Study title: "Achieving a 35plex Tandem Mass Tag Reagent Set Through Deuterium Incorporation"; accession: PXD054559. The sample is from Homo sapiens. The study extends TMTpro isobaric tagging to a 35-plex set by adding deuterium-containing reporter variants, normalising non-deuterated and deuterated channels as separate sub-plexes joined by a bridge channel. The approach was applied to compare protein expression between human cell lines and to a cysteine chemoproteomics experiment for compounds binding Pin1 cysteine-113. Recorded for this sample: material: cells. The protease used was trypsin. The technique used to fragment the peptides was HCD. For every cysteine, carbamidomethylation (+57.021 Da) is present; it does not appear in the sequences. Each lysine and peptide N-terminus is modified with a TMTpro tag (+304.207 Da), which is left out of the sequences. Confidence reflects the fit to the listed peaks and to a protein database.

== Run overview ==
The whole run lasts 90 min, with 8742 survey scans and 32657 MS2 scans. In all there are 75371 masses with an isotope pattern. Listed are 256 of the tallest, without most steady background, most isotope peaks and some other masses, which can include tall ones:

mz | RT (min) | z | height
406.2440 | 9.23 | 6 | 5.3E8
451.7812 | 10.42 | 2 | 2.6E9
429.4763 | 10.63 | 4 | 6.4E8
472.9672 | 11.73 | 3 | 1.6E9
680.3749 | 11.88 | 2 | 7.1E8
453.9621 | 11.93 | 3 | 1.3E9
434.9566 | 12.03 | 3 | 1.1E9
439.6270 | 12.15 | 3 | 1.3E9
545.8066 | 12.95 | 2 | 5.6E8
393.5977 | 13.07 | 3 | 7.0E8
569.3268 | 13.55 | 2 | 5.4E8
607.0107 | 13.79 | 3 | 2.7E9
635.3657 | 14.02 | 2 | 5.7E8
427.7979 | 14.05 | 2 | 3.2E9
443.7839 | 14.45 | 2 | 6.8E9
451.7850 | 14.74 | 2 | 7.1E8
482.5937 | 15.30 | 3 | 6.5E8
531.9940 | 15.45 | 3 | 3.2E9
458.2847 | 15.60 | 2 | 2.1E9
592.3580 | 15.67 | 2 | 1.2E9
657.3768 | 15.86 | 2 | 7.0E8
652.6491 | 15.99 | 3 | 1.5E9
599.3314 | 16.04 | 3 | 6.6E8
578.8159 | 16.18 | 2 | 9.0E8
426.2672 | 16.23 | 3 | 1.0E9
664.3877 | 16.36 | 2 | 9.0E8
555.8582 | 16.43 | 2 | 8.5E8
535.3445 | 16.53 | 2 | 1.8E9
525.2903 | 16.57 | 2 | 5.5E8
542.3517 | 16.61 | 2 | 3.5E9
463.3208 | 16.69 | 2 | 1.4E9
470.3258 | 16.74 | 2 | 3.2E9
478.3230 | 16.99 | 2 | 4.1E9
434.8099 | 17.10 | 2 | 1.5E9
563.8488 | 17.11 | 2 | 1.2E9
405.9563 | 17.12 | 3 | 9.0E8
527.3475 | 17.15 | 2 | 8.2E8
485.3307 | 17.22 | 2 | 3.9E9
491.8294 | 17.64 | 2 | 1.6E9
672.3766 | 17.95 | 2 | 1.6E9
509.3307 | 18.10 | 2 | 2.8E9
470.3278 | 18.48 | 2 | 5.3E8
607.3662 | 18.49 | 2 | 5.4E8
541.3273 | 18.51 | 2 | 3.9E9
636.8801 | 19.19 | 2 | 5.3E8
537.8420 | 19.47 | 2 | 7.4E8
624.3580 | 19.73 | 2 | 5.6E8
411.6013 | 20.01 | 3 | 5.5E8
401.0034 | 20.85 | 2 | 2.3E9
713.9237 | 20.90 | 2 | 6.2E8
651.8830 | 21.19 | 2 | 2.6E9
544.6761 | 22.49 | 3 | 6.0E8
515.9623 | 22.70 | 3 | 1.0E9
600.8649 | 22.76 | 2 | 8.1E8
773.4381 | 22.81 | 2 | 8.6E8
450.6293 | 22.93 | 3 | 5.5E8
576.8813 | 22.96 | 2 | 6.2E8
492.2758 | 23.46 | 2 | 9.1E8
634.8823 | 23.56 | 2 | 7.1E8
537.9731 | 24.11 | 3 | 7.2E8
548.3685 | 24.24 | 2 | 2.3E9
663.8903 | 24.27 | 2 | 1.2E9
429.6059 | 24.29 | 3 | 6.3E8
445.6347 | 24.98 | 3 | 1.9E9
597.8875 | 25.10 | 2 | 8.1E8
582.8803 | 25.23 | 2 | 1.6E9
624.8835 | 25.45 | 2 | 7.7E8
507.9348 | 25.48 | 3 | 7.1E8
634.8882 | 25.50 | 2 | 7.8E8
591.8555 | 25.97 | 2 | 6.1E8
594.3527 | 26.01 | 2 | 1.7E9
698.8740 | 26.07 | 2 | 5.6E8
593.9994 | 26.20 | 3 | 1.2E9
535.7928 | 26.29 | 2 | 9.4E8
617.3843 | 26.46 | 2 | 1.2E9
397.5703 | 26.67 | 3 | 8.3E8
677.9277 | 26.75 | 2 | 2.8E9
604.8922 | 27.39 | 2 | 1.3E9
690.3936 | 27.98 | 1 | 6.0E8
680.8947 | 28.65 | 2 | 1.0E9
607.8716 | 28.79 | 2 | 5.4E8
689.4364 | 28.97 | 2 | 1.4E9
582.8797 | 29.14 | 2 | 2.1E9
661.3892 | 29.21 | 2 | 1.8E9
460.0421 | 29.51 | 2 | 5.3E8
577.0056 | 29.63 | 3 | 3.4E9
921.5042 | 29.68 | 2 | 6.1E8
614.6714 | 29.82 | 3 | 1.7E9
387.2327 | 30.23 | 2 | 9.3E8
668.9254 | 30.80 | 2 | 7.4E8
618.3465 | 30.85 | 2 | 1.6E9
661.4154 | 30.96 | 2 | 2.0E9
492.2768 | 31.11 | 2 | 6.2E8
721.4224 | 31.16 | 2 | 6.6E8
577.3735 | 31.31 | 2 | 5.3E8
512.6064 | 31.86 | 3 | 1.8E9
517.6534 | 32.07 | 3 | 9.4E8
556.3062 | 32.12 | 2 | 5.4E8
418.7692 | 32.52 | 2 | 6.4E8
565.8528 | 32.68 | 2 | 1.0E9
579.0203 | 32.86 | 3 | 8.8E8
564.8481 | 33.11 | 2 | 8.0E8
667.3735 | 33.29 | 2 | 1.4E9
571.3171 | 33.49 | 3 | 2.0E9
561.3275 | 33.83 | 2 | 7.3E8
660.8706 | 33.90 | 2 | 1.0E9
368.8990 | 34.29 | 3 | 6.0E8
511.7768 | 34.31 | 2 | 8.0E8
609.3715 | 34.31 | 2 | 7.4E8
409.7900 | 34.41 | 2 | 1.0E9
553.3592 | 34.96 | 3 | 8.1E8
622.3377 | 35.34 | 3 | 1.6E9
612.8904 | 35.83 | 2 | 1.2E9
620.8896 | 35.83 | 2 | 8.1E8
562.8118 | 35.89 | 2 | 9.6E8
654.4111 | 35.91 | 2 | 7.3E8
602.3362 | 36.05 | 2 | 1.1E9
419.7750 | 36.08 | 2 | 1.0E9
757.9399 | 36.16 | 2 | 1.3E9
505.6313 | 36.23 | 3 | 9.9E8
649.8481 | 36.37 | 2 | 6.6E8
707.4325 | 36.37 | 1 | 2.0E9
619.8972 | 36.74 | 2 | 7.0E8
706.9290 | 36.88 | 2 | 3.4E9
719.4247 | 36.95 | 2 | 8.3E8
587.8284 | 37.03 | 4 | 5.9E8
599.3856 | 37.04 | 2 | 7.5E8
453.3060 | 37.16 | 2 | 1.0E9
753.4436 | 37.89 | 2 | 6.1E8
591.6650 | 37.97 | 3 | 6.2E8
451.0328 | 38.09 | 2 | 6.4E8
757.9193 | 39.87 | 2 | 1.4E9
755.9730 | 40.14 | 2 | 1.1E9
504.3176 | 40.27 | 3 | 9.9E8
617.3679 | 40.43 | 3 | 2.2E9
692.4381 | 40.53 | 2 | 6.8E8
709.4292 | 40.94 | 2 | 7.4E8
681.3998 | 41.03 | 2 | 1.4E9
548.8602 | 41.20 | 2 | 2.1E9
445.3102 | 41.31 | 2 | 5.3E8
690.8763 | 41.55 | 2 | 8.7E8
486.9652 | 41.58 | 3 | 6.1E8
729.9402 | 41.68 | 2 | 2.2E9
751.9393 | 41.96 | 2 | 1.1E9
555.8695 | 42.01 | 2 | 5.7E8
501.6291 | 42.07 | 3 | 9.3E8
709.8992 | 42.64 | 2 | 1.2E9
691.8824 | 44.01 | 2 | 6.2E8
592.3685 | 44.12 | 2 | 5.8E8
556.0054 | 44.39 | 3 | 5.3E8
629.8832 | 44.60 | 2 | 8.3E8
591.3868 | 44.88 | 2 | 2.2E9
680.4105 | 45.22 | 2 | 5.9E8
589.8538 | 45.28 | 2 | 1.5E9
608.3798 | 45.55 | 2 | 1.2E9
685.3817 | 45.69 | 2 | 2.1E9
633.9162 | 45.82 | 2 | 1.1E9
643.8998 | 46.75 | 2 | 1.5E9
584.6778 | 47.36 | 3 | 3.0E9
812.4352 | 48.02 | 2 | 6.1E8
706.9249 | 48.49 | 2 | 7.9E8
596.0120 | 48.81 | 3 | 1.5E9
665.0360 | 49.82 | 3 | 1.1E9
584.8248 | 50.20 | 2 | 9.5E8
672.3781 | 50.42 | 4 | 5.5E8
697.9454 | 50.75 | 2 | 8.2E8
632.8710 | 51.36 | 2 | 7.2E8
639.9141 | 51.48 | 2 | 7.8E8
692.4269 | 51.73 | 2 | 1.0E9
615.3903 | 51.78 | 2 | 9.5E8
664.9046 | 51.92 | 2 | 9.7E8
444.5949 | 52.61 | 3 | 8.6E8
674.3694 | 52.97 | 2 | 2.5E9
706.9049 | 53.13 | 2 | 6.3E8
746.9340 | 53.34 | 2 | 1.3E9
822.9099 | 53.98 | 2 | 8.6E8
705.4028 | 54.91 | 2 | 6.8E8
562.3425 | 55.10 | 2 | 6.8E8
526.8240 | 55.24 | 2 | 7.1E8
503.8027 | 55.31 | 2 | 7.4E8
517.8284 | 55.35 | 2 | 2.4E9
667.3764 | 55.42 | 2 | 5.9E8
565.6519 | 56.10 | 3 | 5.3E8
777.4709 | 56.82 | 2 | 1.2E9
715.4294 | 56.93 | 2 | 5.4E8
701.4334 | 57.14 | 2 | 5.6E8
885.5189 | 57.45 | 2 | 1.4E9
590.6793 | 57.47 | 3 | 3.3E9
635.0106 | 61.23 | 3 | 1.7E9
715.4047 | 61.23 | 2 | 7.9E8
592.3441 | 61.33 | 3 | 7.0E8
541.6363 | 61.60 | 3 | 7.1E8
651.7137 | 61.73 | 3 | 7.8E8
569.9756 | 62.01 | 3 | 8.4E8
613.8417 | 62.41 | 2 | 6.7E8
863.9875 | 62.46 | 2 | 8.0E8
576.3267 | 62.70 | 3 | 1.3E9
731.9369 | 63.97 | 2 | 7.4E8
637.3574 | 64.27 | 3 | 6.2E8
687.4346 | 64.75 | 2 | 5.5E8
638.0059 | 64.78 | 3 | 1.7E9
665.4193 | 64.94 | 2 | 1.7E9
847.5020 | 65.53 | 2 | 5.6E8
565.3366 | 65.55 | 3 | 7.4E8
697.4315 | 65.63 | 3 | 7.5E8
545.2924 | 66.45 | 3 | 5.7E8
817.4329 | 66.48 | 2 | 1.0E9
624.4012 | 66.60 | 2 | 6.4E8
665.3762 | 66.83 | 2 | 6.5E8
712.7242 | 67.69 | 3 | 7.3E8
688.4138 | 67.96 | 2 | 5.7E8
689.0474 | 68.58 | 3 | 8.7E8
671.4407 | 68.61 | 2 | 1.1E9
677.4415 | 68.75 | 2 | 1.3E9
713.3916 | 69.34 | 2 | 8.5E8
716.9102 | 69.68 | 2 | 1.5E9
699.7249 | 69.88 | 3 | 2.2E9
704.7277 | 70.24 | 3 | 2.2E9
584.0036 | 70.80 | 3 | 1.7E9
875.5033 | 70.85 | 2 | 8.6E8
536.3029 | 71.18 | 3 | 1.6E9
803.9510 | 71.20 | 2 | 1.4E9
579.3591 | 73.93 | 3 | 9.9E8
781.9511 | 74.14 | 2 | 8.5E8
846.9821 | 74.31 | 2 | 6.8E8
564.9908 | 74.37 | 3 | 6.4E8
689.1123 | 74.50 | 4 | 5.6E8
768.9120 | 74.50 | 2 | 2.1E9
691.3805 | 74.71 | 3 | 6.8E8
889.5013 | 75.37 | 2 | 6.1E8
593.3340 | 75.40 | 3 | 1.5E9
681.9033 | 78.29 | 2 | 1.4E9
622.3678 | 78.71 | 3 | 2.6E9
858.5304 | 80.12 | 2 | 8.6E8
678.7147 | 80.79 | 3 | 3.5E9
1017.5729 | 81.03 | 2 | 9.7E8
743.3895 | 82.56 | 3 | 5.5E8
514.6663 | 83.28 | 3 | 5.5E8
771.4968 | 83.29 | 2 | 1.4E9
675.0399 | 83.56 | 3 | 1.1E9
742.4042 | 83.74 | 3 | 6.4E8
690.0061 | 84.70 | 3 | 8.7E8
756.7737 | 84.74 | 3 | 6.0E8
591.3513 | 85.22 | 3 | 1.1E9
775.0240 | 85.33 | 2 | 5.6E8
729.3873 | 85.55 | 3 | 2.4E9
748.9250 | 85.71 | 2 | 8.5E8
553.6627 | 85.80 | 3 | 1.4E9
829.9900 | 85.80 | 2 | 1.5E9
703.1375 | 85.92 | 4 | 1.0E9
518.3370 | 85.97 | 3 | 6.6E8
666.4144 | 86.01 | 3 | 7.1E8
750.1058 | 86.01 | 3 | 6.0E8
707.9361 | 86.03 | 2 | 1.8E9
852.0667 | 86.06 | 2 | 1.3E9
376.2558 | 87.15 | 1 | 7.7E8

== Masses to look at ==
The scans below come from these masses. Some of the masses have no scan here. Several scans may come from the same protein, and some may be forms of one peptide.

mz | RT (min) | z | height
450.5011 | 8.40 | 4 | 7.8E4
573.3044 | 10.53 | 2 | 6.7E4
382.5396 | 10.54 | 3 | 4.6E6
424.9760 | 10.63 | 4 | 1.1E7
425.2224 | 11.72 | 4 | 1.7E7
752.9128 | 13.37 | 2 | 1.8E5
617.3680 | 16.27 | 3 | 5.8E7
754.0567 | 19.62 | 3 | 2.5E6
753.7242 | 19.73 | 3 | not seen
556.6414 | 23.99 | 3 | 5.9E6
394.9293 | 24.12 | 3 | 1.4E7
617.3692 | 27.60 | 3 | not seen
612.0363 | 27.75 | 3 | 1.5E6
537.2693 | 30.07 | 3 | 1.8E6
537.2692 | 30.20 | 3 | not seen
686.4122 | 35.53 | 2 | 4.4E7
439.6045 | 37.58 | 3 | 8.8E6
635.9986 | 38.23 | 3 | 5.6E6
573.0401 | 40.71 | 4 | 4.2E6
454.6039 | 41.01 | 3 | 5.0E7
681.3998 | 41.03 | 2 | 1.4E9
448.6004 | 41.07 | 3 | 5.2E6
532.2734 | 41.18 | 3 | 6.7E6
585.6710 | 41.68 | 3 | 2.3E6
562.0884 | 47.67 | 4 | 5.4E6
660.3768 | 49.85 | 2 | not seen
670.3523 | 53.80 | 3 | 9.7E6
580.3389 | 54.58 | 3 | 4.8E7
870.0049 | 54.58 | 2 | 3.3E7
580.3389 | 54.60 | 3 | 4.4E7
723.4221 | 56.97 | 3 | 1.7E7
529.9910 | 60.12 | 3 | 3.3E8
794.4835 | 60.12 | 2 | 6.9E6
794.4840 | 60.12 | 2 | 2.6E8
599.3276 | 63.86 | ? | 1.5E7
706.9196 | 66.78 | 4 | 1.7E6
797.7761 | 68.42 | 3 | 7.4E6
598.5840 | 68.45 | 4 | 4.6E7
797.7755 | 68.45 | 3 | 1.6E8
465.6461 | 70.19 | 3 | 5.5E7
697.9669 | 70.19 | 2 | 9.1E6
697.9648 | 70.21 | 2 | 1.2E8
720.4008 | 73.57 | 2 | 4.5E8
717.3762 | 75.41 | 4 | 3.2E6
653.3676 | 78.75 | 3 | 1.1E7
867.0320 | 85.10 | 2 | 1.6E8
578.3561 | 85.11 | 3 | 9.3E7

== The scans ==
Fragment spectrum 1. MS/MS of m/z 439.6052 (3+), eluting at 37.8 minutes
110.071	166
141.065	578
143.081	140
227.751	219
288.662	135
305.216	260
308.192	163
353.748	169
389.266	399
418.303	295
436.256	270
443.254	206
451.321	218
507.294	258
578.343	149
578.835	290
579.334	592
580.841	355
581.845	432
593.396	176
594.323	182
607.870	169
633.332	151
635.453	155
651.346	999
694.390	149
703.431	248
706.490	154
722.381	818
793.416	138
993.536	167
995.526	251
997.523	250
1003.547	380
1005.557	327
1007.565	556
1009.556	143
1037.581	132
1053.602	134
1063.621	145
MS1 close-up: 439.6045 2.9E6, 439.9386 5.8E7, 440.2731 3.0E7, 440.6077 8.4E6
Identified fragments: nothing assigned
Shortlist: unidentified

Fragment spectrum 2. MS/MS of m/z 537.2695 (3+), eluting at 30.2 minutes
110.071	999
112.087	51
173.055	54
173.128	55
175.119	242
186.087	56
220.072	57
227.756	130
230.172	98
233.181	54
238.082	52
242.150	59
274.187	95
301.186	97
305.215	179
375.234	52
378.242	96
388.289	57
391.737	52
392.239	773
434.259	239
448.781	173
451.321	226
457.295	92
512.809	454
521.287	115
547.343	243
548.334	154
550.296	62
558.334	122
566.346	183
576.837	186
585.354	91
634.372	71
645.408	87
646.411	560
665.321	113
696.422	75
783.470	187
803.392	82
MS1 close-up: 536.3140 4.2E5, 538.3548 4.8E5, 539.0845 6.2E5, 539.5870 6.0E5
Identified fragments:
Imm-H: 110.071
Imm-R-NH3: 112.087
y1: 175.119
y2: 274.187
cleaved tag: 305.215
y4: 550.296
y5: 665.321
Shortlist:
#1 M[Oxidation]LNEHDFEVR: 0.90
From: Breast cancer type 1 susceptibility protein (BRCA1, P38398)

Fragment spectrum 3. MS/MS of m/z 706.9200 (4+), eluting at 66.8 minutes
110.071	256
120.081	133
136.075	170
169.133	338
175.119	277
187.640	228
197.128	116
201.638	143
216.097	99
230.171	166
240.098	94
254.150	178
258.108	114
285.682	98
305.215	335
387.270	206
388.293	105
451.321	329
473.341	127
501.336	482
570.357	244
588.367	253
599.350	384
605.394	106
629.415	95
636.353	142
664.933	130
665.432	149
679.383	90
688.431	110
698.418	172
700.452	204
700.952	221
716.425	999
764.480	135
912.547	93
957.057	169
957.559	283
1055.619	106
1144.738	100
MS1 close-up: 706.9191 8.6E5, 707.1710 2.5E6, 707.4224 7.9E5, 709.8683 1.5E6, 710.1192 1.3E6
Identified fragments:
internal-PV-CO: 169.133
y1: 175.119
internal-PV: 197.128
internal-SQ: 216.097
internal-EQ-H2O: 240.098
internal-PVG: 254.150
internal-EQ: 258.108
cleaved tag: 305.215
y3: 387.270
a2: 473.341
b2: 501.336
b3-H2O: 570.357
b3: 588.367
y5: 599.350
y8 2+: 629.415
y9 2+: 664.933
y9 2+ iso1: 665.432
a4: 688.431
b4-H2O: 698.418
y10 2+: 700.452
y10 2+ iso1: 700.952
b4: 716.425
y11 2+: 764.480
b6: 912.547
y15 2+: 957.057
y15 2+ iso1: 957.559
y7: 1144.738
Shortlist:
#1 PVSQPVGAEQQAALLKPDLVR: 0.99
From: Serine/threonine-protein kinase WNK3 (WNK3, Q9BYP7)

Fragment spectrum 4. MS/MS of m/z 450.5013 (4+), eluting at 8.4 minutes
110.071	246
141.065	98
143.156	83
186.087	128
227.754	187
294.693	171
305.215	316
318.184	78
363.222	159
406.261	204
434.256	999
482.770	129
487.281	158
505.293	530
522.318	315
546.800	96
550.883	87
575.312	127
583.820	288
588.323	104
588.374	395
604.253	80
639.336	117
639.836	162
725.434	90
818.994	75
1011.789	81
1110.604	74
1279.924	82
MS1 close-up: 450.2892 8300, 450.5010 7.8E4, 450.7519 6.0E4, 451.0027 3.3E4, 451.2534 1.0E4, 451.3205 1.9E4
Identified fragments:
Imm-H: 110.071
internal-QG: 186.087
y2 2+: 294.693
cleaved tag: 305.215
y3 2+: 363.222
a1: 406.261
b1: 434.256
y5-NH3 2+: 482.770
b2-H2O: 487.281
b2: 505.293
y6-NH3 2+: 546.800
y7-NH3 2+: 575.312
y7 2+: 583.820
y2: 588.374
y8-NH3 2+: 639.336
y8-NH3 2+ iso1: 639.836
y3: 725.434
Shortlist:
#1 EAQGQQQHHK: 0.98
From: Pseudouridylate synthase RPUSD4, mitochondrial (RPUSD4, Q96CM3)

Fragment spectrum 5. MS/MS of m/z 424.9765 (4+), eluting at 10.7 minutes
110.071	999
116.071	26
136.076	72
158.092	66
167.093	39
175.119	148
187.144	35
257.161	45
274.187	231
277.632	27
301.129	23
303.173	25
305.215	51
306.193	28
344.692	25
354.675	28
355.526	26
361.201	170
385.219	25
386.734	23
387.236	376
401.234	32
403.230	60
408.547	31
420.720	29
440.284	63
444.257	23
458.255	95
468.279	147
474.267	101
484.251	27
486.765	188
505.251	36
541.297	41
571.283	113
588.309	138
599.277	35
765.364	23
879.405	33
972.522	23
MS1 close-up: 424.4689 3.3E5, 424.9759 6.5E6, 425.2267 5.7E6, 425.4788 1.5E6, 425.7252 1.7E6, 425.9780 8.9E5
Identified fragments:
Imm-H: 110.071
Imm-Y: 136.076
y1-NH3: 158.092
y1: 175.119
y2-NH3: 257.161
y2: 274.187
b2 2+: 303.173
cleaved tag: 305.215
b3 2+: 344.692
y6-NH3 2+: 354.675
y3-H2O: 385.219
b4 2+: 401.234
y3: 403.230
b8 3+: 408.547
prec-NH3 4+: 420.720
a1: 440.284
b5 2+: 458.255
b1: 468.279
y4: 474.267
b6 2+: 486.765
y5-NH3: 571.283
y5: 588.309
y7-NH3: 765.364
y8-NH3: 879.405
b6: 972.522
Shortlist:
#1 YHT[Dehydrated]INGHNAEVR: 0.90
From: Heterogeneous nuclear ribonucleoproteins A2/B1 (HNRNPA2B1, P22626)

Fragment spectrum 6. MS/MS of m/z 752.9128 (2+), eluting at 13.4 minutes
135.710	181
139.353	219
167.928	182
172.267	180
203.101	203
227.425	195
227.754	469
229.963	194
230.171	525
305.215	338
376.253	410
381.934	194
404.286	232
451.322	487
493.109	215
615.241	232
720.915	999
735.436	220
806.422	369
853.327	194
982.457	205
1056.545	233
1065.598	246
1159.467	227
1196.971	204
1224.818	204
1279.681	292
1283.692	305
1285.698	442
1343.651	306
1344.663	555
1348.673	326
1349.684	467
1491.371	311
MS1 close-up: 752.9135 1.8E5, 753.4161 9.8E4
Identified fragments: nothing assigned
Shortlist: unknown

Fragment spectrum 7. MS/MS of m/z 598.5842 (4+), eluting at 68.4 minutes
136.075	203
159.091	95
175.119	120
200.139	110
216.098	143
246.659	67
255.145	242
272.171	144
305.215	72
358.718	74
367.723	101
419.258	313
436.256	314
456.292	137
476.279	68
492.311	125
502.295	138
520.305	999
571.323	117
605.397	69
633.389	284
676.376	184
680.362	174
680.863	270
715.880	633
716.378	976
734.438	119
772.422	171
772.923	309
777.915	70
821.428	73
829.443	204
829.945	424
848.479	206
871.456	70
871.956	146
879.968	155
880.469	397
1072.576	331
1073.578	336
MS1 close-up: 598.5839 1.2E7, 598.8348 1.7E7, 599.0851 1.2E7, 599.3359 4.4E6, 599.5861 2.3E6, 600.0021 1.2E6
Identified fragments:
Imm-Y: 136.075
y1: 175.119
internal-TN: 216.098
y2-NH3: 255.145
y2: 272.171
cleaved tag: 305.215
b1: 419.258
y4: 456.292
a2: 492.311
b2-H2O: 502.295
b2: 520.305
a3: 605.397
b3: 633.389
y6: 676.376
y12 2+: 680.362
y12 2+ iso1: 680.863
y13 2+: 715.880
y13 2+ iso1: 716.378
b4: 734.438
y14 2+: 772.422
y14 2+ iso1: 772.923
y15 2+: 829.443
b5: 848.479
y16-NH3 2+: 871.456
y16-NH3 2+ iso1: 871.956
y16 2+: 879.968
y10: 1072.576
y10 iso1: 1073.578
Shortlist:
#1 NTLTNIAMRPGLEGYALPR: 0.99
From: DNA replication licensing factor MCM5 (MCM5, P33992)

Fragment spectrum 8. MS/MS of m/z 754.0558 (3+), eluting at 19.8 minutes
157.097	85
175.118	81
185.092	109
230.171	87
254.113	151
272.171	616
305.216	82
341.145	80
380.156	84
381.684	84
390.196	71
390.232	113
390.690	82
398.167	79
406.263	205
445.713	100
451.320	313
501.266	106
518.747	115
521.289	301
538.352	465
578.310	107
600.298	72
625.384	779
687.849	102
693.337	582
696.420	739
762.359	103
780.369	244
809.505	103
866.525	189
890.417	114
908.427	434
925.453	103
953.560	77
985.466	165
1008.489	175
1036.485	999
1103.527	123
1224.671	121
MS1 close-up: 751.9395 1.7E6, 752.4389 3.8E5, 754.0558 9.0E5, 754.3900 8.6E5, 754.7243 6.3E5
Identified fragments:
internal-PS-CO: 157.097
internal-PS: 185.092
cleaved tag: 305.216
b1: 406.263
y1: 451.320
b2: 521.289
y2: 538.352
b3: 578.310
y3: 625.384
b4: 693.337
y4: 696.420
b5-H2O: 762.359
b5: 780.369
y5: 809.505
y6: 866.525
b6-H2O: 890.417
b6: 908.427
y7: 953.560
a7: 1008.489
b7: 1036.485
y10: 1224.671
Shortlist:
#1 TN[Deamidated]GDSQQPSSSGLASSK: 0.99
From: Nuclear pore complex protein Nup50 (NUP50, Q9UKX7)

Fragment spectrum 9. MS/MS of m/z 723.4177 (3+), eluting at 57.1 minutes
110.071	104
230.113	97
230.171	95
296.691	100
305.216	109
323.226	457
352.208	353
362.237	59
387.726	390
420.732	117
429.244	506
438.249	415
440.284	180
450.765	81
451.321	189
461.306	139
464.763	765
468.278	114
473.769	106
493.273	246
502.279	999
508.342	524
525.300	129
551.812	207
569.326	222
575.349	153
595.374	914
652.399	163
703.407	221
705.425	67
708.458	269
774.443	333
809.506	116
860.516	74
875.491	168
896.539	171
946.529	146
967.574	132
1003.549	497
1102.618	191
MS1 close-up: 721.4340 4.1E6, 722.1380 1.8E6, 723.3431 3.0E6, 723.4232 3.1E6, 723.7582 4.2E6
Identified fragments:
internal-TAG: 230.113
cleaved tag: 305.216
b1: 362.237
y1: 451.321
b2: 461.306
y2: 508.342
b3: 575.349
y3: 595.374
b4: 703.407
y4: 708.458
b5: 774.443
y5: 809.506
b6: 875.491
y6: 896.539
b7: 946.529
y7: 967.574
b8: 1003.549
b9: 1102.618
Shortlist:
#1 GVNQATAGVVASTISGK: 0.90
From: Huntingtin-interacting protein 1 (HIP1, O00291)

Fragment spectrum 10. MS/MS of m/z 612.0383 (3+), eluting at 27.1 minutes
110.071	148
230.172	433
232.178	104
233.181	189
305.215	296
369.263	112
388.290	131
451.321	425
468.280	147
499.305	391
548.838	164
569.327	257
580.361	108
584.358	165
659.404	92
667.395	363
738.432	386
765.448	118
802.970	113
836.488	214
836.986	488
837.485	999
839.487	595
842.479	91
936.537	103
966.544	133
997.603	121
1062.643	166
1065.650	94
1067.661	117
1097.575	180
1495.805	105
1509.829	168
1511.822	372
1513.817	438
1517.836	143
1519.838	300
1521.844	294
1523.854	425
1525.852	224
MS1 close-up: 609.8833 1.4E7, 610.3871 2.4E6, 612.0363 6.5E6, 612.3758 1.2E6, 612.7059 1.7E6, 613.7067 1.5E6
Identified fragments:
cleaved tag: 305.215
b1 2+: 369.263
y1: 451.321
b3 2+: 499.305
b4 2+: 548.838
y2: 580.361
b5 2+: 584.358
y3: 667.395
y4: 738.432
y6: 966.544
b3: 997.603
y7: 1097.575
Shortlist:
#1 KMEVASEK: 0.99
From: Nuclear pore complex protein Nup50 (NUP50, Q9UKX7)

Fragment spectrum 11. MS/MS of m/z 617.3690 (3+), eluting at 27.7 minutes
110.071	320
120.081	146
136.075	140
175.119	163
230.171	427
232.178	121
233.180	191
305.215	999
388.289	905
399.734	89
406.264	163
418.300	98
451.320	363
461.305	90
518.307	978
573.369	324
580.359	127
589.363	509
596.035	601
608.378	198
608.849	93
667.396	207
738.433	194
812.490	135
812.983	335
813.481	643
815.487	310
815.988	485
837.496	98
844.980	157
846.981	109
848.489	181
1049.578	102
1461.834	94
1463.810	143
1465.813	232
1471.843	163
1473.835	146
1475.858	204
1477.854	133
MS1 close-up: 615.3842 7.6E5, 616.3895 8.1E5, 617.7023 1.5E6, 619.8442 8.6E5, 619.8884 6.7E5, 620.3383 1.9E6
Relative to scan 10, the neutral mass is about 15.99 Da heavier. Shared peaks include that scan's y1, y2, y3 and y4.
Identified fragments:
cleaved tag: 305.215
y1: 451.320
y2: 580.359
prec-CH4SO 3+: 596.035
y3: 667.396
y4: 738.433
y5: 837.496
y7-CH4SO: 1049.578
Shortlist:
#1 KM[Oxidation]EVASEK: 0.90
From: Nuclear pore complex protein Nup50 (NUP50, Q9UKX7)

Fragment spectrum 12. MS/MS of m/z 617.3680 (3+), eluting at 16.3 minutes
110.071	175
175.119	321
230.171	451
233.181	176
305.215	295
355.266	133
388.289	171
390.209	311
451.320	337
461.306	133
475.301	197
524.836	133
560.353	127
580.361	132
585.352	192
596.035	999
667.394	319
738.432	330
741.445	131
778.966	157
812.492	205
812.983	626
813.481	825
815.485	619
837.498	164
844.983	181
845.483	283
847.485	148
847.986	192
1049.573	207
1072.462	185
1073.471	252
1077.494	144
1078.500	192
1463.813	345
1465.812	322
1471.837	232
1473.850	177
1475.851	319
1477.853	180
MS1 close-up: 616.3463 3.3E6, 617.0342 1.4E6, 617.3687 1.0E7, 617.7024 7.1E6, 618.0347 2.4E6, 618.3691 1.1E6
Same precursor as scan 11, but 11 min earlier. Shared peaks include that scan's y1, y2, y3, y4 and y5.
Identified fragments:
cleaved tag: 305.215
y1: 451.320
y2: 580.361
prec-CH4SO 3+: 596.035
y3: 667.394
y4: 738.432
y5: 837.498
y7-CH4SO: 1049.573
Shortlist:
#1 KM[Oxidation]EVASEK: 0.90
From: Nuclear pore complex protein Nup50 (NUP50, Q9UKX7)

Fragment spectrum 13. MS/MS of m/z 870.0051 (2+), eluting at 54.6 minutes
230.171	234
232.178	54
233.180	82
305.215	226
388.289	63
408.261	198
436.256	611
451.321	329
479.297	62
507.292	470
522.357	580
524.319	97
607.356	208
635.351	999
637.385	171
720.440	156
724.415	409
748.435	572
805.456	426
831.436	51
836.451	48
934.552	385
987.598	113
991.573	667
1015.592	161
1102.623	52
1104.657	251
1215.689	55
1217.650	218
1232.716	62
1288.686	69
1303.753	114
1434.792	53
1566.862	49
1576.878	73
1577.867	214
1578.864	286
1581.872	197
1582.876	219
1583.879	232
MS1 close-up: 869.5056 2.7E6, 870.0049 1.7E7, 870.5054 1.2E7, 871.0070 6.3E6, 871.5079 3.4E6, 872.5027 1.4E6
Identified fragments:
cleaved tag: 305.215
a1: 408.261
b1: 436.256
y1: 451.321
a2: 479.297
b2: 507.292
y2: 522.357
a3: 607.356
b3: 635.351
y3: 637.385
a4: 720.440
y4: 724.415
b4: 748.435
b5: 805.456
y6: 934.552
a7: 987.598
y7: 991.573
b7: 1015.592
b8: 1102.623
y8: 1104.657
y9-NH3: 1215.689
b9: 1217.650
y9: 1232.716
b10: 1288.686
y10: 1303.753
Shortlist:
#1 MAQLGPISDAK: 0.99
From: Integrator complex subunit 14 (INTS14, Q96SY0)

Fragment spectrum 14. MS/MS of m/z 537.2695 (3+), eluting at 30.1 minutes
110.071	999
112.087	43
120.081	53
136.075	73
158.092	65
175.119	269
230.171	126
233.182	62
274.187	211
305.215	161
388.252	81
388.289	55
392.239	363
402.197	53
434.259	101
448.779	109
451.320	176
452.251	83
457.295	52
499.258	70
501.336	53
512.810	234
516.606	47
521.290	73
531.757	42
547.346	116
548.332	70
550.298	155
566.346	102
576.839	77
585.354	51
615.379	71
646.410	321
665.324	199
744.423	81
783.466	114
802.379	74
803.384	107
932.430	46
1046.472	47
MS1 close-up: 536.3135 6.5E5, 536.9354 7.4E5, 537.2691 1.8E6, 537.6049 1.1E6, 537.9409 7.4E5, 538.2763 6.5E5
The same precursor as scan 2 and at about the same time. The peaks in common include scan 2's y1, y2, y4 and y5.
Identified fragments:
Imm-H: 110.071
Imm-R-NH3: 112.087
Imm-F: 120.081
y1-NH3: 158.092
y1: 175.119
y2: 274.187
cleaved tag: 305.215
b1: 452.251
b2-CH4SO: 501.336
y4: 550.298
b3-CH4SO: 615.379
y5: 665.324
b4-CH4SO: 744.423
y6: 802.379
Shortlist:
#1 M[Oxidation]LNEHDFEVR: 0.99
From: Breast cancer type 1 susceptibility protein (BRCA1, P38398)

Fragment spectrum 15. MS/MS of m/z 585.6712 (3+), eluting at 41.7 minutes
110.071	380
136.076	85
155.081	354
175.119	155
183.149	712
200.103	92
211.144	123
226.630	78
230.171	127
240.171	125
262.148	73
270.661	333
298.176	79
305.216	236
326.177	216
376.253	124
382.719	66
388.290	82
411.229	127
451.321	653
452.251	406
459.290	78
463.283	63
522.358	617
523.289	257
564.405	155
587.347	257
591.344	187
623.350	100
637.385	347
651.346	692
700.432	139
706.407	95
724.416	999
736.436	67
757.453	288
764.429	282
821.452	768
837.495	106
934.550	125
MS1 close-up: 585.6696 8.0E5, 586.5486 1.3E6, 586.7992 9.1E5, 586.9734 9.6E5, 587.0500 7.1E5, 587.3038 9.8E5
Against scan 13, this peptide measures about 16.00 Da heavier. Shared peaks include scan 13's y1, y2, y3, y4 and y6. Shifted by that mass: scan 13's b1 to 452.251, b2 to 523.289, b3 to 651.346, b4 to 764.429, b5 to 821.452.
Identified fragments:
internal-GP: 155.081
internal-PI-CO: 183.149
internal-AQ: 200.103
internal-PI: 211.144
internal-PIS: 298.176
cleaved tag: 305.216
y1: 451.321
b1: 452.251
b2-CH4SO: 459.290
y2: 522.358
b2: 523.289
b3-CH4SO: 587.347
a3: 623.350
y3: 637.385
b3: 651.346
b4-CH4SO: 700.432
y4-H2O: 706.407
y4: 724.416
a4: 736.436
b5-CH4SO: 757.453
b4: 764.429
b5: 821.452
y5: 837.495
y6: 934.550
Shortlist:
#1 M[Oxidation]AQLGPISDAK: 0.99
From: Integrator complex subunit 14 (INTS14, Q96SY0)

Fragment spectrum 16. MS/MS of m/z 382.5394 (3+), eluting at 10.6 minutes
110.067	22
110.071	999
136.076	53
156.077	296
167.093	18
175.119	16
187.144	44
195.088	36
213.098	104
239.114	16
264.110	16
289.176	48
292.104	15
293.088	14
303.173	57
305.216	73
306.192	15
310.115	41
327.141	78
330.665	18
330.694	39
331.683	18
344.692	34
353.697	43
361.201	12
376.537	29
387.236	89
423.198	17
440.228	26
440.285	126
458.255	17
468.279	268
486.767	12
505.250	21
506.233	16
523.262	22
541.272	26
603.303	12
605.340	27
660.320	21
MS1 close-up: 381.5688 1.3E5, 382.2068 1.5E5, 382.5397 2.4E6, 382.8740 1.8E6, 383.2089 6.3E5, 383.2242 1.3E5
Identified fragments:
Imm-H: 110.071
Imm-Y: 136.076
y1: 156.077
y2-H2O: 195.088
y2: 213.098
internal-HT: 239.114
b2 2+: 303.173
cleaved tag: 305.216
y3-NH3: 310.115
y3: 327.141
y6-H2O 2+: 330.665
b3-H2O 2+: 344.692
b3 2+: 353.697
prec-H2O 3+: 376.537
y4-NH3: 423.198
y4: 440.228
a1: 440.285
b5-H2O 2+: 458.255
b1: 468.279
b6-H2O 2+: 486.767
y5-H2O: 523.262
y5: 541.272
b2: 605.340
y6-H2O: 660.320
Shortlist:
#1 YHTINGH: 0.99
From: Heterogeneous nuclear ribonucleoproteins A2/B1 (HNRNPA2B1, P22626) (or a close relative)

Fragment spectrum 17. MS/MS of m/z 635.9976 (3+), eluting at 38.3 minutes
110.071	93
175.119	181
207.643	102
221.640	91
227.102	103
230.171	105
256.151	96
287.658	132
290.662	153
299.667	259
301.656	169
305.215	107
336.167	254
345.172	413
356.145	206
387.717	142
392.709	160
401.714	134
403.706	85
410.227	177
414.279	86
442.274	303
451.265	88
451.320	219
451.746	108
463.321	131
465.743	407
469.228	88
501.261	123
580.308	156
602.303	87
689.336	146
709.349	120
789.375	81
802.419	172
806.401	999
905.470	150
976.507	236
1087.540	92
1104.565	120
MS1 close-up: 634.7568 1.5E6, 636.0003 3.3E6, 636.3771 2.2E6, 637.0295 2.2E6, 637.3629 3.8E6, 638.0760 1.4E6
Identified fragments:
Imm-H: 110.071
y1: 175.119
b1 2+: 221.640
internal-PE: 227.102
b2 2+: 301.656
cleaved tag: 305.215
b3-H2O 2+: 336.167
b3 2+: 345.172
internal-PEE: 356.145
b4-H2O 2+: 392.709
b4 2+: 401.714
y6 2+: 403.706
a1: 414.279
b1: 442.274
y3: 451.265
b5 2+: 465.743
internal-PEEI: 469.228
b6 2+: 501.261
y4: 580.308
b2: 602.303
b3: 689.336
y5: 709.349
y6-NH3: 789.375
b4: 802.419
y6: 806.401
y7: 905.470
y8: 976.507
y9-NH3: 1087.540
y9: 1104.565
Shortlist:
#1 HCSLQAVPEEIYR: 0.99
From: Protein scribble homolog (SCRIB, Q14160)

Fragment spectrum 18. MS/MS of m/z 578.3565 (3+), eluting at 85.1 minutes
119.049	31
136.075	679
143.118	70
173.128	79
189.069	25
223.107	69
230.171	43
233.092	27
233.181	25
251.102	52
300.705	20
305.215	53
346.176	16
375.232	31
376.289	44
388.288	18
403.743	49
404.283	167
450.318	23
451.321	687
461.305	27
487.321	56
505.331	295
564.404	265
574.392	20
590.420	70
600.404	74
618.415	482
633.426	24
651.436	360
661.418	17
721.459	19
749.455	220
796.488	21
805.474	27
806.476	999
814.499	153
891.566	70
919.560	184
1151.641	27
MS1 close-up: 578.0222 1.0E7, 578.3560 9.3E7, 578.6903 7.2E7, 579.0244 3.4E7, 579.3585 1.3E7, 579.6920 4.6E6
Identified fragments:
Imm-Y: 136.075
internal-MG: 189.069
internal-YS-CO: 223.107
internal-YS-H2O: 233.092
internal-YS: 251.102
cleaved tag: 305.215
a1: 376.289
b1: 404.283
y1: 451.321
b2-H2O: 487.321
b2: 505.331
y2: 564.404
a3: 590.420
b3-H2O: 600.404
b3: 618.415
y3-H2O: 633.426
y3: 651.436
a4: 721.459
b4: 749.455
y4-H2O: 796.488
b5: 806.476
y4: 814.499
a6: 891.566
b6: 919.560
b8-H2O: 1151.641
Shortlist:
#1 VTIMGIYSIK: 0.99
From: DNA replication licensing factor MCM5 (MCM5, P33992)

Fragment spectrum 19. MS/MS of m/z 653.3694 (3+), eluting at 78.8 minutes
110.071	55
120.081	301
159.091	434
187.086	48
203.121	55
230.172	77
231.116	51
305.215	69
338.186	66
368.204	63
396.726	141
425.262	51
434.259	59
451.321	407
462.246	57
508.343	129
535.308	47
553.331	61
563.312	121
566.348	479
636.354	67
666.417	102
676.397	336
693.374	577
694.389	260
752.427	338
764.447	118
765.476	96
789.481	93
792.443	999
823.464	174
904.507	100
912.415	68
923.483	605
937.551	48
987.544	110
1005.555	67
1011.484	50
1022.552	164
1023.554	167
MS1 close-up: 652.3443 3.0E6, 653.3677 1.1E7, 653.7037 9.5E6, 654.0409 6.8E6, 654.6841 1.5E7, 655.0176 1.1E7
Identified fragments:
Imm-W: 159.091
internal-VM-CO: 203.121
internal-VM: 231.116
cleaved tag: 305.215
y3-NH3 2+: 368.204
b1: 434.259
y1: 451.321
b2: 535.308
y2: 566.348
b3: 636.354
b4: 693.374
y3: 752.427
a5: 764.447
b5: 792.443
y4: 823.464
b6: 923.483
b7: 1022.552
b7 iso1: 1023.554
Shortlist:
#1 ETTGVMVLAWDK: 0.99
From: Pseudouridylate synthase RPUSD4, mitochondrial (RPUSD4, Q96CM3)

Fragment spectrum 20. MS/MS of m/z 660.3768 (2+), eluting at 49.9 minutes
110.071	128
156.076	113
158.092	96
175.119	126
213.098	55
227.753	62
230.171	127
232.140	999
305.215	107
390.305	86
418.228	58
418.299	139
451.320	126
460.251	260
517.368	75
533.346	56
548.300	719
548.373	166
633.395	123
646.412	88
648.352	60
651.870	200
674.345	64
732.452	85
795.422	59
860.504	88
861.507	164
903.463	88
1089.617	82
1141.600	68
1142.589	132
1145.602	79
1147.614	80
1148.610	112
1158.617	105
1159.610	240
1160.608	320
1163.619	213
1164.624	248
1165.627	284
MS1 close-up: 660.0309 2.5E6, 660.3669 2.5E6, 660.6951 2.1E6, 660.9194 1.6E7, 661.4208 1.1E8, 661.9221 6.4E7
Identified fragments:
y1-NH3: 158.092
y1: 175.119
y2: 232.140
cleaved tag: 305.215
a1: 390.305
b1: 418.299
y4: 460.251
b2: 517.368
b3: 646.412
prec-NH3 2+: 651.870
y6: 674.345
b5: 860.504
Shortlist:
#1 IVEVDIDGR: 0.99
From: Bromodomain and PHD finger-containing protein 3 (BRPF3, Q9ULD4)

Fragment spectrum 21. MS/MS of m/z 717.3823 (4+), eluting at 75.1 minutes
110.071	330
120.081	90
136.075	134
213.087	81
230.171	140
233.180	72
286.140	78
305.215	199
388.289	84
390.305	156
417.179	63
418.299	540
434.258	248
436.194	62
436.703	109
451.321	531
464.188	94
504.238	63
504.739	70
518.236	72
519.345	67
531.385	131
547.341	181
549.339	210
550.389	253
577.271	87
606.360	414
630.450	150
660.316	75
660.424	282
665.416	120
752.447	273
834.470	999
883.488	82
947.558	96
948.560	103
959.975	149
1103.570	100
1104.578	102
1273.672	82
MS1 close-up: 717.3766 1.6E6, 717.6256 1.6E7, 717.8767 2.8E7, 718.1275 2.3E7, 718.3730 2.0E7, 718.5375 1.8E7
Identified fragments:
Imm-H: 110.071
Imm-Y: 136.075
internal-PD: 213.087
internal-GLD: 286.140
cleaved tag: 305.215
a1: 390.305
internal-MGLD: 417.179
b1: 418.299
y1: 451.321
internal-PDGGH: 464.188
b2: 549.339
y2: 550.389
internal-PDGGHL: 577.271
b3: 606.360
y3: 665.416
y4: 752.447
b5: 834.470
y5: 883.488
b6: 947.558
b6 iso1: 948.560
y7: 1103.570
y7 iso1: 1104.578
b10: 1273.672
Shortlist:
#1 IMGLDLPDGGHLTHGYMSDVK picked at isotope +2: 0.99
From: Serine hydroxymethyltransferase, mitochondrial (SHMT2, P34897)

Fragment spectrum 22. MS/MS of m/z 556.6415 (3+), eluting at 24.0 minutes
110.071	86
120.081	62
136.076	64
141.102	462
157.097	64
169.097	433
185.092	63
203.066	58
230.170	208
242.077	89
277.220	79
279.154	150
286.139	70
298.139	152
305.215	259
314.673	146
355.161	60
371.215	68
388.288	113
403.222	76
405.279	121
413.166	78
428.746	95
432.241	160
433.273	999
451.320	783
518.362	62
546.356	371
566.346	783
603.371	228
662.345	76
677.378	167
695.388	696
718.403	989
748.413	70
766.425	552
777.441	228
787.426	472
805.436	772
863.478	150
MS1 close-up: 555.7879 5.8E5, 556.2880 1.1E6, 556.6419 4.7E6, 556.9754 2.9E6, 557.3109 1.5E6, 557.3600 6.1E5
Identified fragments:
internal-PA-CO: 141.102
internal-SP-CO: 157.097
internal-PA: 169.097
internal-SP: 185.092
internal-DS: 203.066
internal-LGD: 286.139
internal-PAE: 298.139
cleaved tag: 305.215
a1: 405.279
internal-PAED: 413.166
y5 2+: 432.241
b1: 433.273
y1: 451.320
a2: 518.362
b2: 546.356
y2: 566.346
b3: 603.371
y3-H2O: 677.378
y3: 695.388
b4: 718.403
y4-H2O: 748.413
y4: 766.425
a5: 777.441
b5-H2O: 787.426
b5: 805.436
y5: 863.478
Shortlist:
#1 QLGDSPAEDK: 0.99
From: Zinc finger protein 703 (ZNF703, Q9H7S9)

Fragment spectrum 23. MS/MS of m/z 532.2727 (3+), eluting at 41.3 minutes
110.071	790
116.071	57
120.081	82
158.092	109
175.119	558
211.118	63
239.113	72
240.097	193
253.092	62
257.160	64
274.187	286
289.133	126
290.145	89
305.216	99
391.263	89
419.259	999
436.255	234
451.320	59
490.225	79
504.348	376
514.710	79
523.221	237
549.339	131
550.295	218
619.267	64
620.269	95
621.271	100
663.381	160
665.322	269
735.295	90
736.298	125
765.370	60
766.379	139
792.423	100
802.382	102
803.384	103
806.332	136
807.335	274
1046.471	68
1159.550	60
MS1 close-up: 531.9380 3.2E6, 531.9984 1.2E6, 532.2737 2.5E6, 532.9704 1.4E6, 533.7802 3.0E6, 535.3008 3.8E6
Identified fragments:
Imm-H: 110.071
Imm-F: 120.081
y1-NH3: 158.092
y1: 175.119
internal-HD: 253.092
y2-NH3: 257.160
y2: 274.187
cleaved tag: 305.216
b1: 436.255
b2: 549.339
y4: 550.295
b3: 663.381
y5: 665.322
b4: 792.423
y6: 802.382
y6 iso1: 803.384
Shortlist:
#1 MLNEHDFEVR picked at isotope +1: 0.99
From: Breast cancer type 1 susceptibility protein (BRCA1, P38398)

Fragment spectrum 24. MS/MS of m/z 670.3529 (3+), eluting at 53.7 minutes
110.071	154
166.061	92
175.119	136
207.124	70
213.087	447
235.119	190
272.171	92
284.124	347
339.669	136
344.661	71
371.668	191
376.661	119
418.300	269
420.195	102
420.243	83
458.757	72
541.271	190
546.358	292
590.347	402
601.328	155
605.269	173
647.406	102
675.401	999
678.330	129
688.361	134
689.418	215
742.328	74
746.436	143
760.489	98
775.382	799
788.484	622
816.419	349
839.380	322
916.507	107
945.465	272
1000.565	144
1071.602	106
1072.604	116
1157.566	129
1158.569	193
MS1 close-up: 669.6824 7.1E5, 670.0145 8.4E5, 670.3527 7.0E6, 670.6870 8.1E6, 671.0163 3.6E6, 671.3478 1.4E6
Identified fragments:
Imm-H: 110.071
y1: 175.119
internal-PH-CO: 207.124
internal-PD: 213.087
internal-PH: 235.119
y2: 272.171
internal-PDA: 284.124
y6-CH4SO 2+: 339.669
y6 2+: 371.668
b1: 418.300
y7 2+: 420.195
y5-CH4SO: 541.271
b2: 546.358
y5: 605.269
a3: 647.406
b3: 675.401
y6-CH4SO: 678.330
y6: 742.328
a4: 760.489
y7-CH4SO: 775.382
b4: 788.484
y7: 839.380
b6: 1000.565
b7: 1071.602
b7 iso1: 1072.604
y11-CH4SO: 1157.566
Shortlist:
#1 LQELPDAVPHGEM[Oxidation]PR: 0.99
From: DNA replication licensing factor MCM5 (MCM5, P33992)
Probably co-isolated: DLGVGTSMEGASPLSER (3+, m/z 670.68): b3 590.347, y5 601.328, y6 688.361, b4 689.418, b5 746.436, y8 816.419, y9 945.465

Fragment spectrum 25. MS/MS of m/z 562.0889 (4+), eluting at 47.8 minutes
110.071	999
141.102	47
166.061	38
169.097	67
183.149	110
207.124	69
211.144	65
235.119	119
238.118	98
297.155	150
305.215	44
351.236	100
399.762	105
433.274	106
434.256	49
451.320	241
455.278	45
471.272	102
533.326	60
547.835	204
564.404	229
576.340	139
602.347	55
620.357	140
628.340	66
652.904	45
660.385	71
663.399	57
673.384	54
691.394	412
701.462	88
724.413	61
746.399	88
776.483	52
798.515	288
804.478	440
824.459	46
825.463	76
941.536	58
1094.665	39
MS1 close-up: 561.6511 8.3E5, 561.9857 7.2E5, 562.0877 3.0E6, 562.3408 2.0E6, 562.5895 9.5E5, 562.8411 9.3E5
Identified fragments:
Imm-H: 110.071
internal-PA-CO: 141.102
internal-PA: 169.097
internal-PL-CO: 183.149
internal-HP-CO: 207.124
internal-PL: 211.144
internal-HP: 235.119
internal-PAQ: 297.155
cleaved tag: 305.215
y3 2+: 351.236
y4 2+: 399.762
b1: 434.256
y1: 451.320
y5-NH3 2+: 455.278
b6 2+: 471.272
b2: 533.326
y7 2+: 547.835
y2: 564.404
b8 2+: 576.340
b3-H2O: 602.347
b3: 620.357
y9 2+: 652.904
b10 2+: 660.385
a4: 663.399
b4-H2O: 673.384
b4: 691.394
y3: 701.462
b11 2+: 724.413
a5: 776.483
y4: 798.515
b5: 804.478
b6: 941.536
y7: 1094.665
Shortlist:
#1 EVSALHPLPAQPHLK: 0.99
From: Probable inactive tRNA-specific adenosine deaminase-like protein 3 (ADAT3, Q96EY9)

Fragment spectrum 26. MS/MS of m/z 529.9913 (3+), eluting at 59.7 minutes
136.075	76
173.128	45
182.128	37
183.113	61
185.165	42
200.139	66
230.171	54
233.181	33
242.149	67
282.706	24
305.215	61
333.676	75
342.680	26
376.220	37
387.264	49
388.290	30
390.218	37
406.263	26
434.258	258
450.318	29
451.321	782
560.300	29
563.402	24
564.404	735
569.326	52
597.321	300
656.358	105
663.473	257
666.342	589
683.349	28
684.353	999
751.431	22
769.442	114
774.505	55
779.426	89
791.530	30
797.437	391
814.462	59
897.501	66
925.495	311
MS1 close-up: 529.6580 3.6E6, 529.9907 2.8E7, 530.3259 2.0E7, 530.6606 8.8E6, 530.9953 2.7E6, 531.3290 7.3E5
Identified fragments:
Imm-Y: 136.075
internal-LQ: 242.149
y2 2+: 282.706
cleaved tag: 305.215
a1: 406.263
b1: 434.258
y1: 451.321
y2: 564.404
a2: 569.326
b2: 597.321
a3: 656.358
y3: 663.473
b3-H2O: 666.342
b3: 684.353
a4: 769.442
y4-NH3: 774.505
b4-H2O: 779.426
y4: 791.530
b4: 797.437
a5: 897.501
b5: 925.495
Shortlist:
#1 EYSLQVLK: 0.99
From: Serine hydroxymethyltransferase, mitochondrial (SHMT2, P34897)

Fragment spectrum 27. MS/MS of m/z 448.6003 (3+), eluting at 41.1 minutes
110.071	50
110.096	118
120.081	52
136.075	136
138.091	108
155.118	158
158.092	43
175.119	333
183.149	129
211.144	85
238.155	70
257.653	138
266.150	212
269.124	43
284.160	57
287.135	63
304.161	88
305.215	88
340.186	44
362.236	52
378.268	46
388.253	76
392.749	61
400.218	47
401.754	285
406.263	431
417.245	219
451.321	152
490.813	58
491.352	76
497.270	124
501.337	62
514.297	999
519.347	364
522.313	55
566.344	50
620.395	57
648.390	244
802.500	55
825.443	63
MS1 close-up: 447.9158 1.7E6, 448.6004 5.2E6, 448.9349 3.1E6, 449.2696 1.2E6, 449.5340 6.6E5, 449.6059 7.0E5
Identified fragments:
y1-NH3: 158.092
y1: 175.119
internal-PL-CO: 183.149
internal-PL: 211.144
y4 2+: 257.653
y2-NH3: 287.135
y2: 304.161
cleaved tag: 305.215
internal-PLE: 340.186
a1: 378.268
y3-NH3: 400.218
b1: 406.263
y3: 417.245
a2: 491.352
y4-NH3: 497.270
b2-H2O: 501.337
y4: 514.297
b2: 519.347
a3: 620.395
b3: 648.390
y7: 825.443
Shortlist:
#1 TLET[Dehydrated]VPLER: 0.85
From: Heterogeneous nuclear ribonucleoproteins A2/B1 (HNRNPA2B1, P22626)

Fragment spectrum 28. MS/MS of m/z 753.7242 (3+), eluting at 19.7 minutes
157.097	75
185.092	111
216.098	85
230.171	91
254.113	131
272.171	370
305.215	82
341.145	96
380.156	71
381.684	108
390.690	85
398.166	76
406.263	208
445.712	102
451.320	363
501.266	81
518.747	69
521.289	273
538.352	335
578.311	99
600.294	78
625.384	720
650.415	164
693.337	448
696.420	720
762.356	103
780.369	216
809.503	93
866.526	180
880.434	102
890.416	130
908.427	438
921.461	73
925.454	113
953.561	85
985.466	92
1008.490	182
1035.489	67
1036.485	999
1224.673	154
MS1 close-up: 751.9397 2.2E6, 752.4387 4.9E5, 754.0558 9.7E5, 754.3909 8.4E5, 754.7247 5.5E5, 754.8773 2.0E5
Against scan 8, the neutral mass is about 0.99 Da lighter. Recurring here: scan 8's y1, y2, y3, y4, y5, y6, y7 and y10.
Identified fragments:
cleaved tag: 305.215
b1: 406.263
y1: 451.320
y2: 538.352
y3: 625.384
y4: 696.420
b5-NH3: 762.356
y5: 809.503
y6: 866.526
b6-NH3: 890.416
y7: 953.561
y10: 1224.673
Shortlist:
#1 TNGDSQQPSSSGLASSK: 0.90
From: Nuclear pore complex protein Nup50 (NUP50, Q9UKX7)

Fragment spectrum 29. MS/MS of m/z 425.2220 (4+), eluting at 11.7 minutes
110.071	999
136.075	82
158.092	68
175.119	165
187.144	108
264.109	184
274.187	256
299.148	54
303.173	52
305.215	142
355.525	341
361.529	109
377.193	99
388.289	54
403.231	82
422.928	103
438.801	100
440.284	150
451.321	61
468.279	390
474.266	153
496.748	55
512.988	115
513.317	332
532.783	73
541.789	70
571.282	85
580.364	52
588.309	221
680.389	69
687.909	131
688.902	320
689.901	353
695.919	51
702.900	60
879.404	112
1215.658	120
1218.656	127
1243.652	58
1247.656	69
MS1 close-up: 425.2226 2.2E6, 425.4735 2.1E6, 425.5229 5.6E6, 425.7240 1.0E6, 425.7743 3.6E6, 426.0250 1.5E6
Relative to scan 5, this peptide measures about 0.98 Da heavier. Shared peaks include scan 5's b1, b2 2+, y1, y2, y3, y4 and y5.
Identified fragments:
Imm-H: 110.071
Imm-Y: 136.075
y1-NH3: 158.092
y1: 175.119
y2: 274.187
b2 2+: 303.173
cleaved tag: 305.215
y3: 403.231
a1: 440.284
b1: 468.279
y4: 474.266
y9 2+: 496.748
y5-NH3: 571.282
y5: 588.309
y8: 879.404
Shortlist:
#1 YHTIN[Ammonia-loss]GHNAEVR: 0.65
#2 YHTINGHN[Ammonia-loss]AEVR: 0.05
The fragments leave the site open.
From: Heterogeneous nuclear ribonucleoproteins A2/B1 (HNRNPA2B1, P22626), if the peptide is right

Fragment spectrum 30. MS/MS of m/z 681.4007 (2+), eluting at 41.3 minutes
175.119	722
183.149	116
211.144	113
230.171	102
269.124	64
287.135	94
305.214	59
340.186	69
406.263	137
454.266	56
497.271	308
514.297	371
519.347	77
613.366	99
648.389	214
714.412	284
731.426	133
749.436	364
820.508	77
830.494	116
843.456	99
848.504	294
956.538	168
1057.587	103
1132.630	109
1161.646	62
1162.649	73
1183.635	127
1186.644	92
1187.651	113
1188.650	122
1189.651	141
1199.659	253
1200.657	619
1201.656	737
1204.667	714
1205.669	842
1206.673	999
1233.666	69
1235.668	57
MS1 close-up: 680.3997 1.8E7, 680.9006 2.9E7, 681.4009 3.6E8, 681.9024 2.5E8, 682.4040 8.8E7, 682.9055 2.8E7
Compared with scan 27, this peptide measures about 18.01 Da heavier. Shared peaks include that scan's b1, b2, b3, y1 and y4. Shifted by that mass: scan 27's y7 to 843.456.
Identified fragments:
y1: 175.119
y2-NH3: 287.135
cleaved tag: 305.214
internal-PLE: 340.186
b1: 406.263
y4-NH3: 497.271
y4: 514.297
b2: 519.347
y5: 613.366
b3: 648.389
y6: 714.412
b4-H2O: 731.426
b4: 749.436
a5: 820.508
b5-H2O: 830.494
y7: 843.456
b5: 848.504
y8: 956.538
Shortlist:
#1 TLETVPLER: 0.99
From: Heterogeneous nuclear ribonucleoproteins A2/B1 (HNRNPA2B1, P22626)

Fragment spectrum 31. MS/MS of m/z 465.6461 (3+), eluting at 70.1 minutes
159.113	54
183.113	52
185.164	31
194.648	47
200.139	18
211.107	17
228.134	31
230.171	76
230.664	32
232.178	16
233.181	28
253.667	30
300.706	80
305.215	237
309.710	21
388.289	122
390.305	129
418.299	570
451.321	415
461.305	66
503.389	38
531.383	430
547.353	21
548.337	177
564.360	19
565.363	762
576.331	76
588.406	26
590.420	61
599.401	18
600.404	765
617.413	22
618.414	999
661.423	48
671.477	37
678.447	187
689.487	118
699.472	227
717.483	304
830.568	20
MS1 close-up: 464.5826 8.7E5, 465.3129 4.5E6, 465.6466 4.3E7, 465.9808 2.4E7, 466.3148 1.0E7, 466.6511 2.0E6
Identified fragments:
internal-LN-CO: 200.139
internal-LN: 228.134
cleaved tag: 305.215
a1: 390.305
b1: 418.299
y1: 451.321
a2: 503.389
b2: 531.383
y2-H2O: 547.353
y2-NH3: 548.337
y2: 565.363
a3: 590.420
b3-H2O: 600.404
b3: 618.414
y3-NH3: 661.423
y3: 678.447
a4: 689.487
b4-H2O: 699.472
b4: 717.483
b5: 830.568
Shortlist:
#1 LISVLNK: 0.99
From: HBS1-like protein (HBS1L, Q9Y450)

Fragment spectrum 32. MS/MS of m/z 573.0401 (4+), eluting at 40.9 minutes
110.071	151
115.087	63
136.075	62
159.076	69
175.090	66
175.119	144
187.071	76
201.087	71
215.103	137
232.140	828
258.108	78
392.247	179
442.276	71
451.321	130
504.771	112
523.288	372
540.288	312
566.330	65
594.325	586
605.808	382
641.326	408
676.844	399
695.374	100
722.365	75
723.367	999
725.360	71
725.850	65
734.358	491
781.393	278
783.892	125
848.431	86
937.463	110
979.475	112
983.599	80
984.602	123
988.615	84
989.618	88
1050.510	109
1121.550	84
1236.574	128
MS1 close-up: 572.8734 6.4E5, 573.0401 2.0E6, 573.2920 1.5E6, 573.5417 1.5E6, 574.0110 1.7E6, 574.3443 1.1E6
Identified fragments:
Imm-H: 110.071
internal-DA-CO: 159.076
y1: 175.119
internal-DA: 187.071
internal-AE: 201.087
internal-VD: 215.103
y2: 232.140
internal-DAA: 258.108
b1: 392.247
y9 2+: 504.771
b2: 523.288
y10 2+: 540.288
a3: 566.330
b3: 594.325
y11 2+: 605.808
y12 2+: 641.326
y13 2+: 676.844
a4: 695.374
b4: 723.367
y14-H2O 2+: 725.360
y14-NH3 2+: 725.850
y14 2+: 734.358
y7: 781.393
y15 2+: 783.892
b6: 937.463
Shortlist:
#1 SMAEVDAAMAARPHSIDGR: 0.99
From: Heterogeneous nuclear ribonucleoproteins A2/B1 (HNRNPA2B1, P22626)

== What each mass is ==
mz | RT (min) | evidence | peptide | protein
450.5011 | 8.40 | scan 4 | EAQGQQQHHK | RPUSD4
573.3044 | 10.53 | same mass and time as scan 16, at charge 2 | YHTINGH | HNRNPA2B1 (or a close relative)
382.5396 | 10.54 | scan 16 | YHTINGH | HNRNPA2B1 (or a close relative)
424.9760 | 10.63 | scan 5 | YHT[Dehydrated]INGHNAEVR | HNRNPA2B1
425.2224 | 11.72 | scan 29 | YHTIN[Ammonia-loss]GHNAEVR (uncertain) | HNRNPA2B1, if the peptide is right
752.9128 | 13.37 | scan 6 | unknown | -
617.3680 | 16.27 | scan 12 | KM[Oxidation]EVASEK | NUP50
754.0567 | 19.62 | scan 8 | TN[Deamidated]GDSQQPSSSGLASSK | NUP50
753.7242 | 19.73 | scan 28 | TNGDSQQPSSSGLASSK | NUP50
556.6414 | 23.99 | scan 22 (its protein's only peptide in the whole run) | QLGDSPAEDK | ZNF703 (rests on one peptide)
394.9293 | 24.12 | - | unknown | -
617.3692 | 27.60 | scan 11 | KM[Oxidation]EVASEK | NUP50
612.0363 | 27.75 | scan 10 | KMEVASEK | NUP50
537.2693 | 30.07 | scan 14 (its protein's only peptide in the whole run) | M[Oxidation]LNEHDFEVR | BRCA1 (rests on one peptide)
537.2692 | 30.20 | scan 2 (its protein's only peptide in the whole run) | M[Oxidation]LNEHDFEVR | BRCA1 (rests on one peptide)
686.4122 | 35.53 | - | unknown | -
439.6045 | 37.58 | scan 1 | unknown | -
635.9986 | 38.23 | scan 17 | HCSLQAVPEEIYR | SCRIB
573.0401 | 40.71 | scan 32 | SMAEVDAAMAARPHSIDGR | HNRNPA2B1
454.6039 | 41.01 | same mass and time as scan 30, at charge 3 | TLETVPLER | HNRNPA2B1
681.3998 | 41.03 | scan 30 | TLETVPLER | HNRNPA2B1
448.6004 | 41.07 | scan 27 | TLET[Dehydrated]VPLER | HNRNPA2B1
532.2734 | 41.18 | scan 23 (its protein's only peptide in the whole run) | MLNEHDFEVR picked at isotope +1 | BRCA1 (rests on one peptide)
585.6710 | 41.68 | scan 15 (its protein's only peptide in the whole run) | M[Oxidation]AQLGPISDAK | INTS14 (rests on one peptide)
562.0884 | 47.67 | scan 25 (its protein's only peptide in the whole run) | EVSALHPLPAQPHLK | ADAT3 (rests on one peptide)
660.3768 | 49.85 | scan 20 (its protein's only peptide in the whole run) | IVEVDIDGR | BRPF3 (rests on one peptide)
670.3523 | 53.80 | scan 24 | LQELPDAVPHGEM[Oxidation]PR | MCM5
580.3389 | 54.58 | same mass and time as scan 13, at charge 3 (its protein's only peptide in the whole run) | MAQLGPISDAK | INTS14 (rests on one peptide)
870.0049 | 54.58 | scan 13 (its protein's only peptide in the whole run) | MAQLGPISDAK | INTS14 (rests on one peptide)
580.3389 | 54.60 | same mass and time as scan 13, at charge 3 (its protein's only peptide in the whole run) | MAQLGPISDAK | INTS14 (rests on one peptide)
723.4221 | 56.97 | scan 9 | GVNQATAGVVASTISGK | HIP1
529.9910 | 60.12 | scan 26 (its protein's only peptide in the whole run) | EYSLQVLK | SHMT2 (rests on one peptide)
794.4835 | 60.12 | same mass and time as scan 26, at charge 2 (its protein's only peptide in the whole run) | EYSLQVLK | SHMT2 (rests on one peptide)
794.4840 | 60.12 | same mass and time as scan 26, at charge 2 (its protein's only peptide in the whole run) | EYSLQVLK | SHMT2 (rests on one peptide)
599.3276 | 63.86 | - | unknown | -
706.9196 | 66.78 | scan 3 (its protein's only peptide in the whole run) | PVSQPVGAEQQAALLKPDLVR | WNK3 (rests on one peptide)
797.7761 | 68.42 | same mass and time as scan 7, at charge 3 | NTLTNIAMRPGLEGYALPR | MCM5
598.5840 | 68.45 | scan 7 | NTLTNIAMRPGLEGYALPR | MCM5
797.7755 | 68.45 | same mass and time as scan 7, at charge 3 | NTLTNIAMRPGLEGYALPR | MCM5
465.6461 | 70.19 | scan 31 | LISVLNK | HBS1L
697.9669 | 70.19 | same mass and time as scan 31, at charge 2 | LISVLNK | HBS1L
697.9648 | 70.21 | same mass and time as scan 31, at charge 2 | LISVLNK | HBS1L
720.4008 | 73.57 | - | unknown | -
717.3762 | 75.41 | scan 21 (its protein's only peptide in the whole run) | IMGLDLPDGGHLTHGYMSDVK picked at isotope +2 | SHMT2 (rests on one peptide)
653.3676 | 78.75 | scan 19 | ETTGVMVLAWDK | RPUSD4
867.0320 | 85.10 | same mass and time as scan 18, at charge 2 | VTIMGIYSIK | MCM5
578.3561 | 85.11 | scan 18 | VTIMGIYSIK | MCM5

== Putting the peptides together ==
- Scans 4 and 19: 2 peptides of Pseudouridylate synthase RPUSD4, mitochondrial (RPUSD4, Q96CM3). These scans cover residues 155-166 and 208-217 of its 377 residues.
- Scans 5, 16, 27, 30 and 32: 4 peptides of Heterogeneous nuclear ribonucleoproteins A2/B1 (HNRNPA2B1, P22626). These scans cover residues 4-12, 71-89 and 174-185 of its 353 residues. 1 of the peptides could also come from a close relative. Scan 29 may belong here too.
- Scans 7, 18 and 24: 3 peptides of DNA replication licensing factor MCM5 (MCM5, P33992). These scans cover residues 177-195, 229-243 and 263-272 of its 734 residues.
- Scans 8, 10, 11, 12 and 28: 2 peptides of Nuclear pore complex protein Nup50 (NUP50, Q9UKX7). These scans cover residues 133-149 and 250-257 of its 468 residues.
- Scans 21 and 26: 2 peptides of Serine hydroxymethyltransferase, mitochondrial (SHMT2, P34897). These scans cover residues 161-181 and 349-356 of its 504 residues.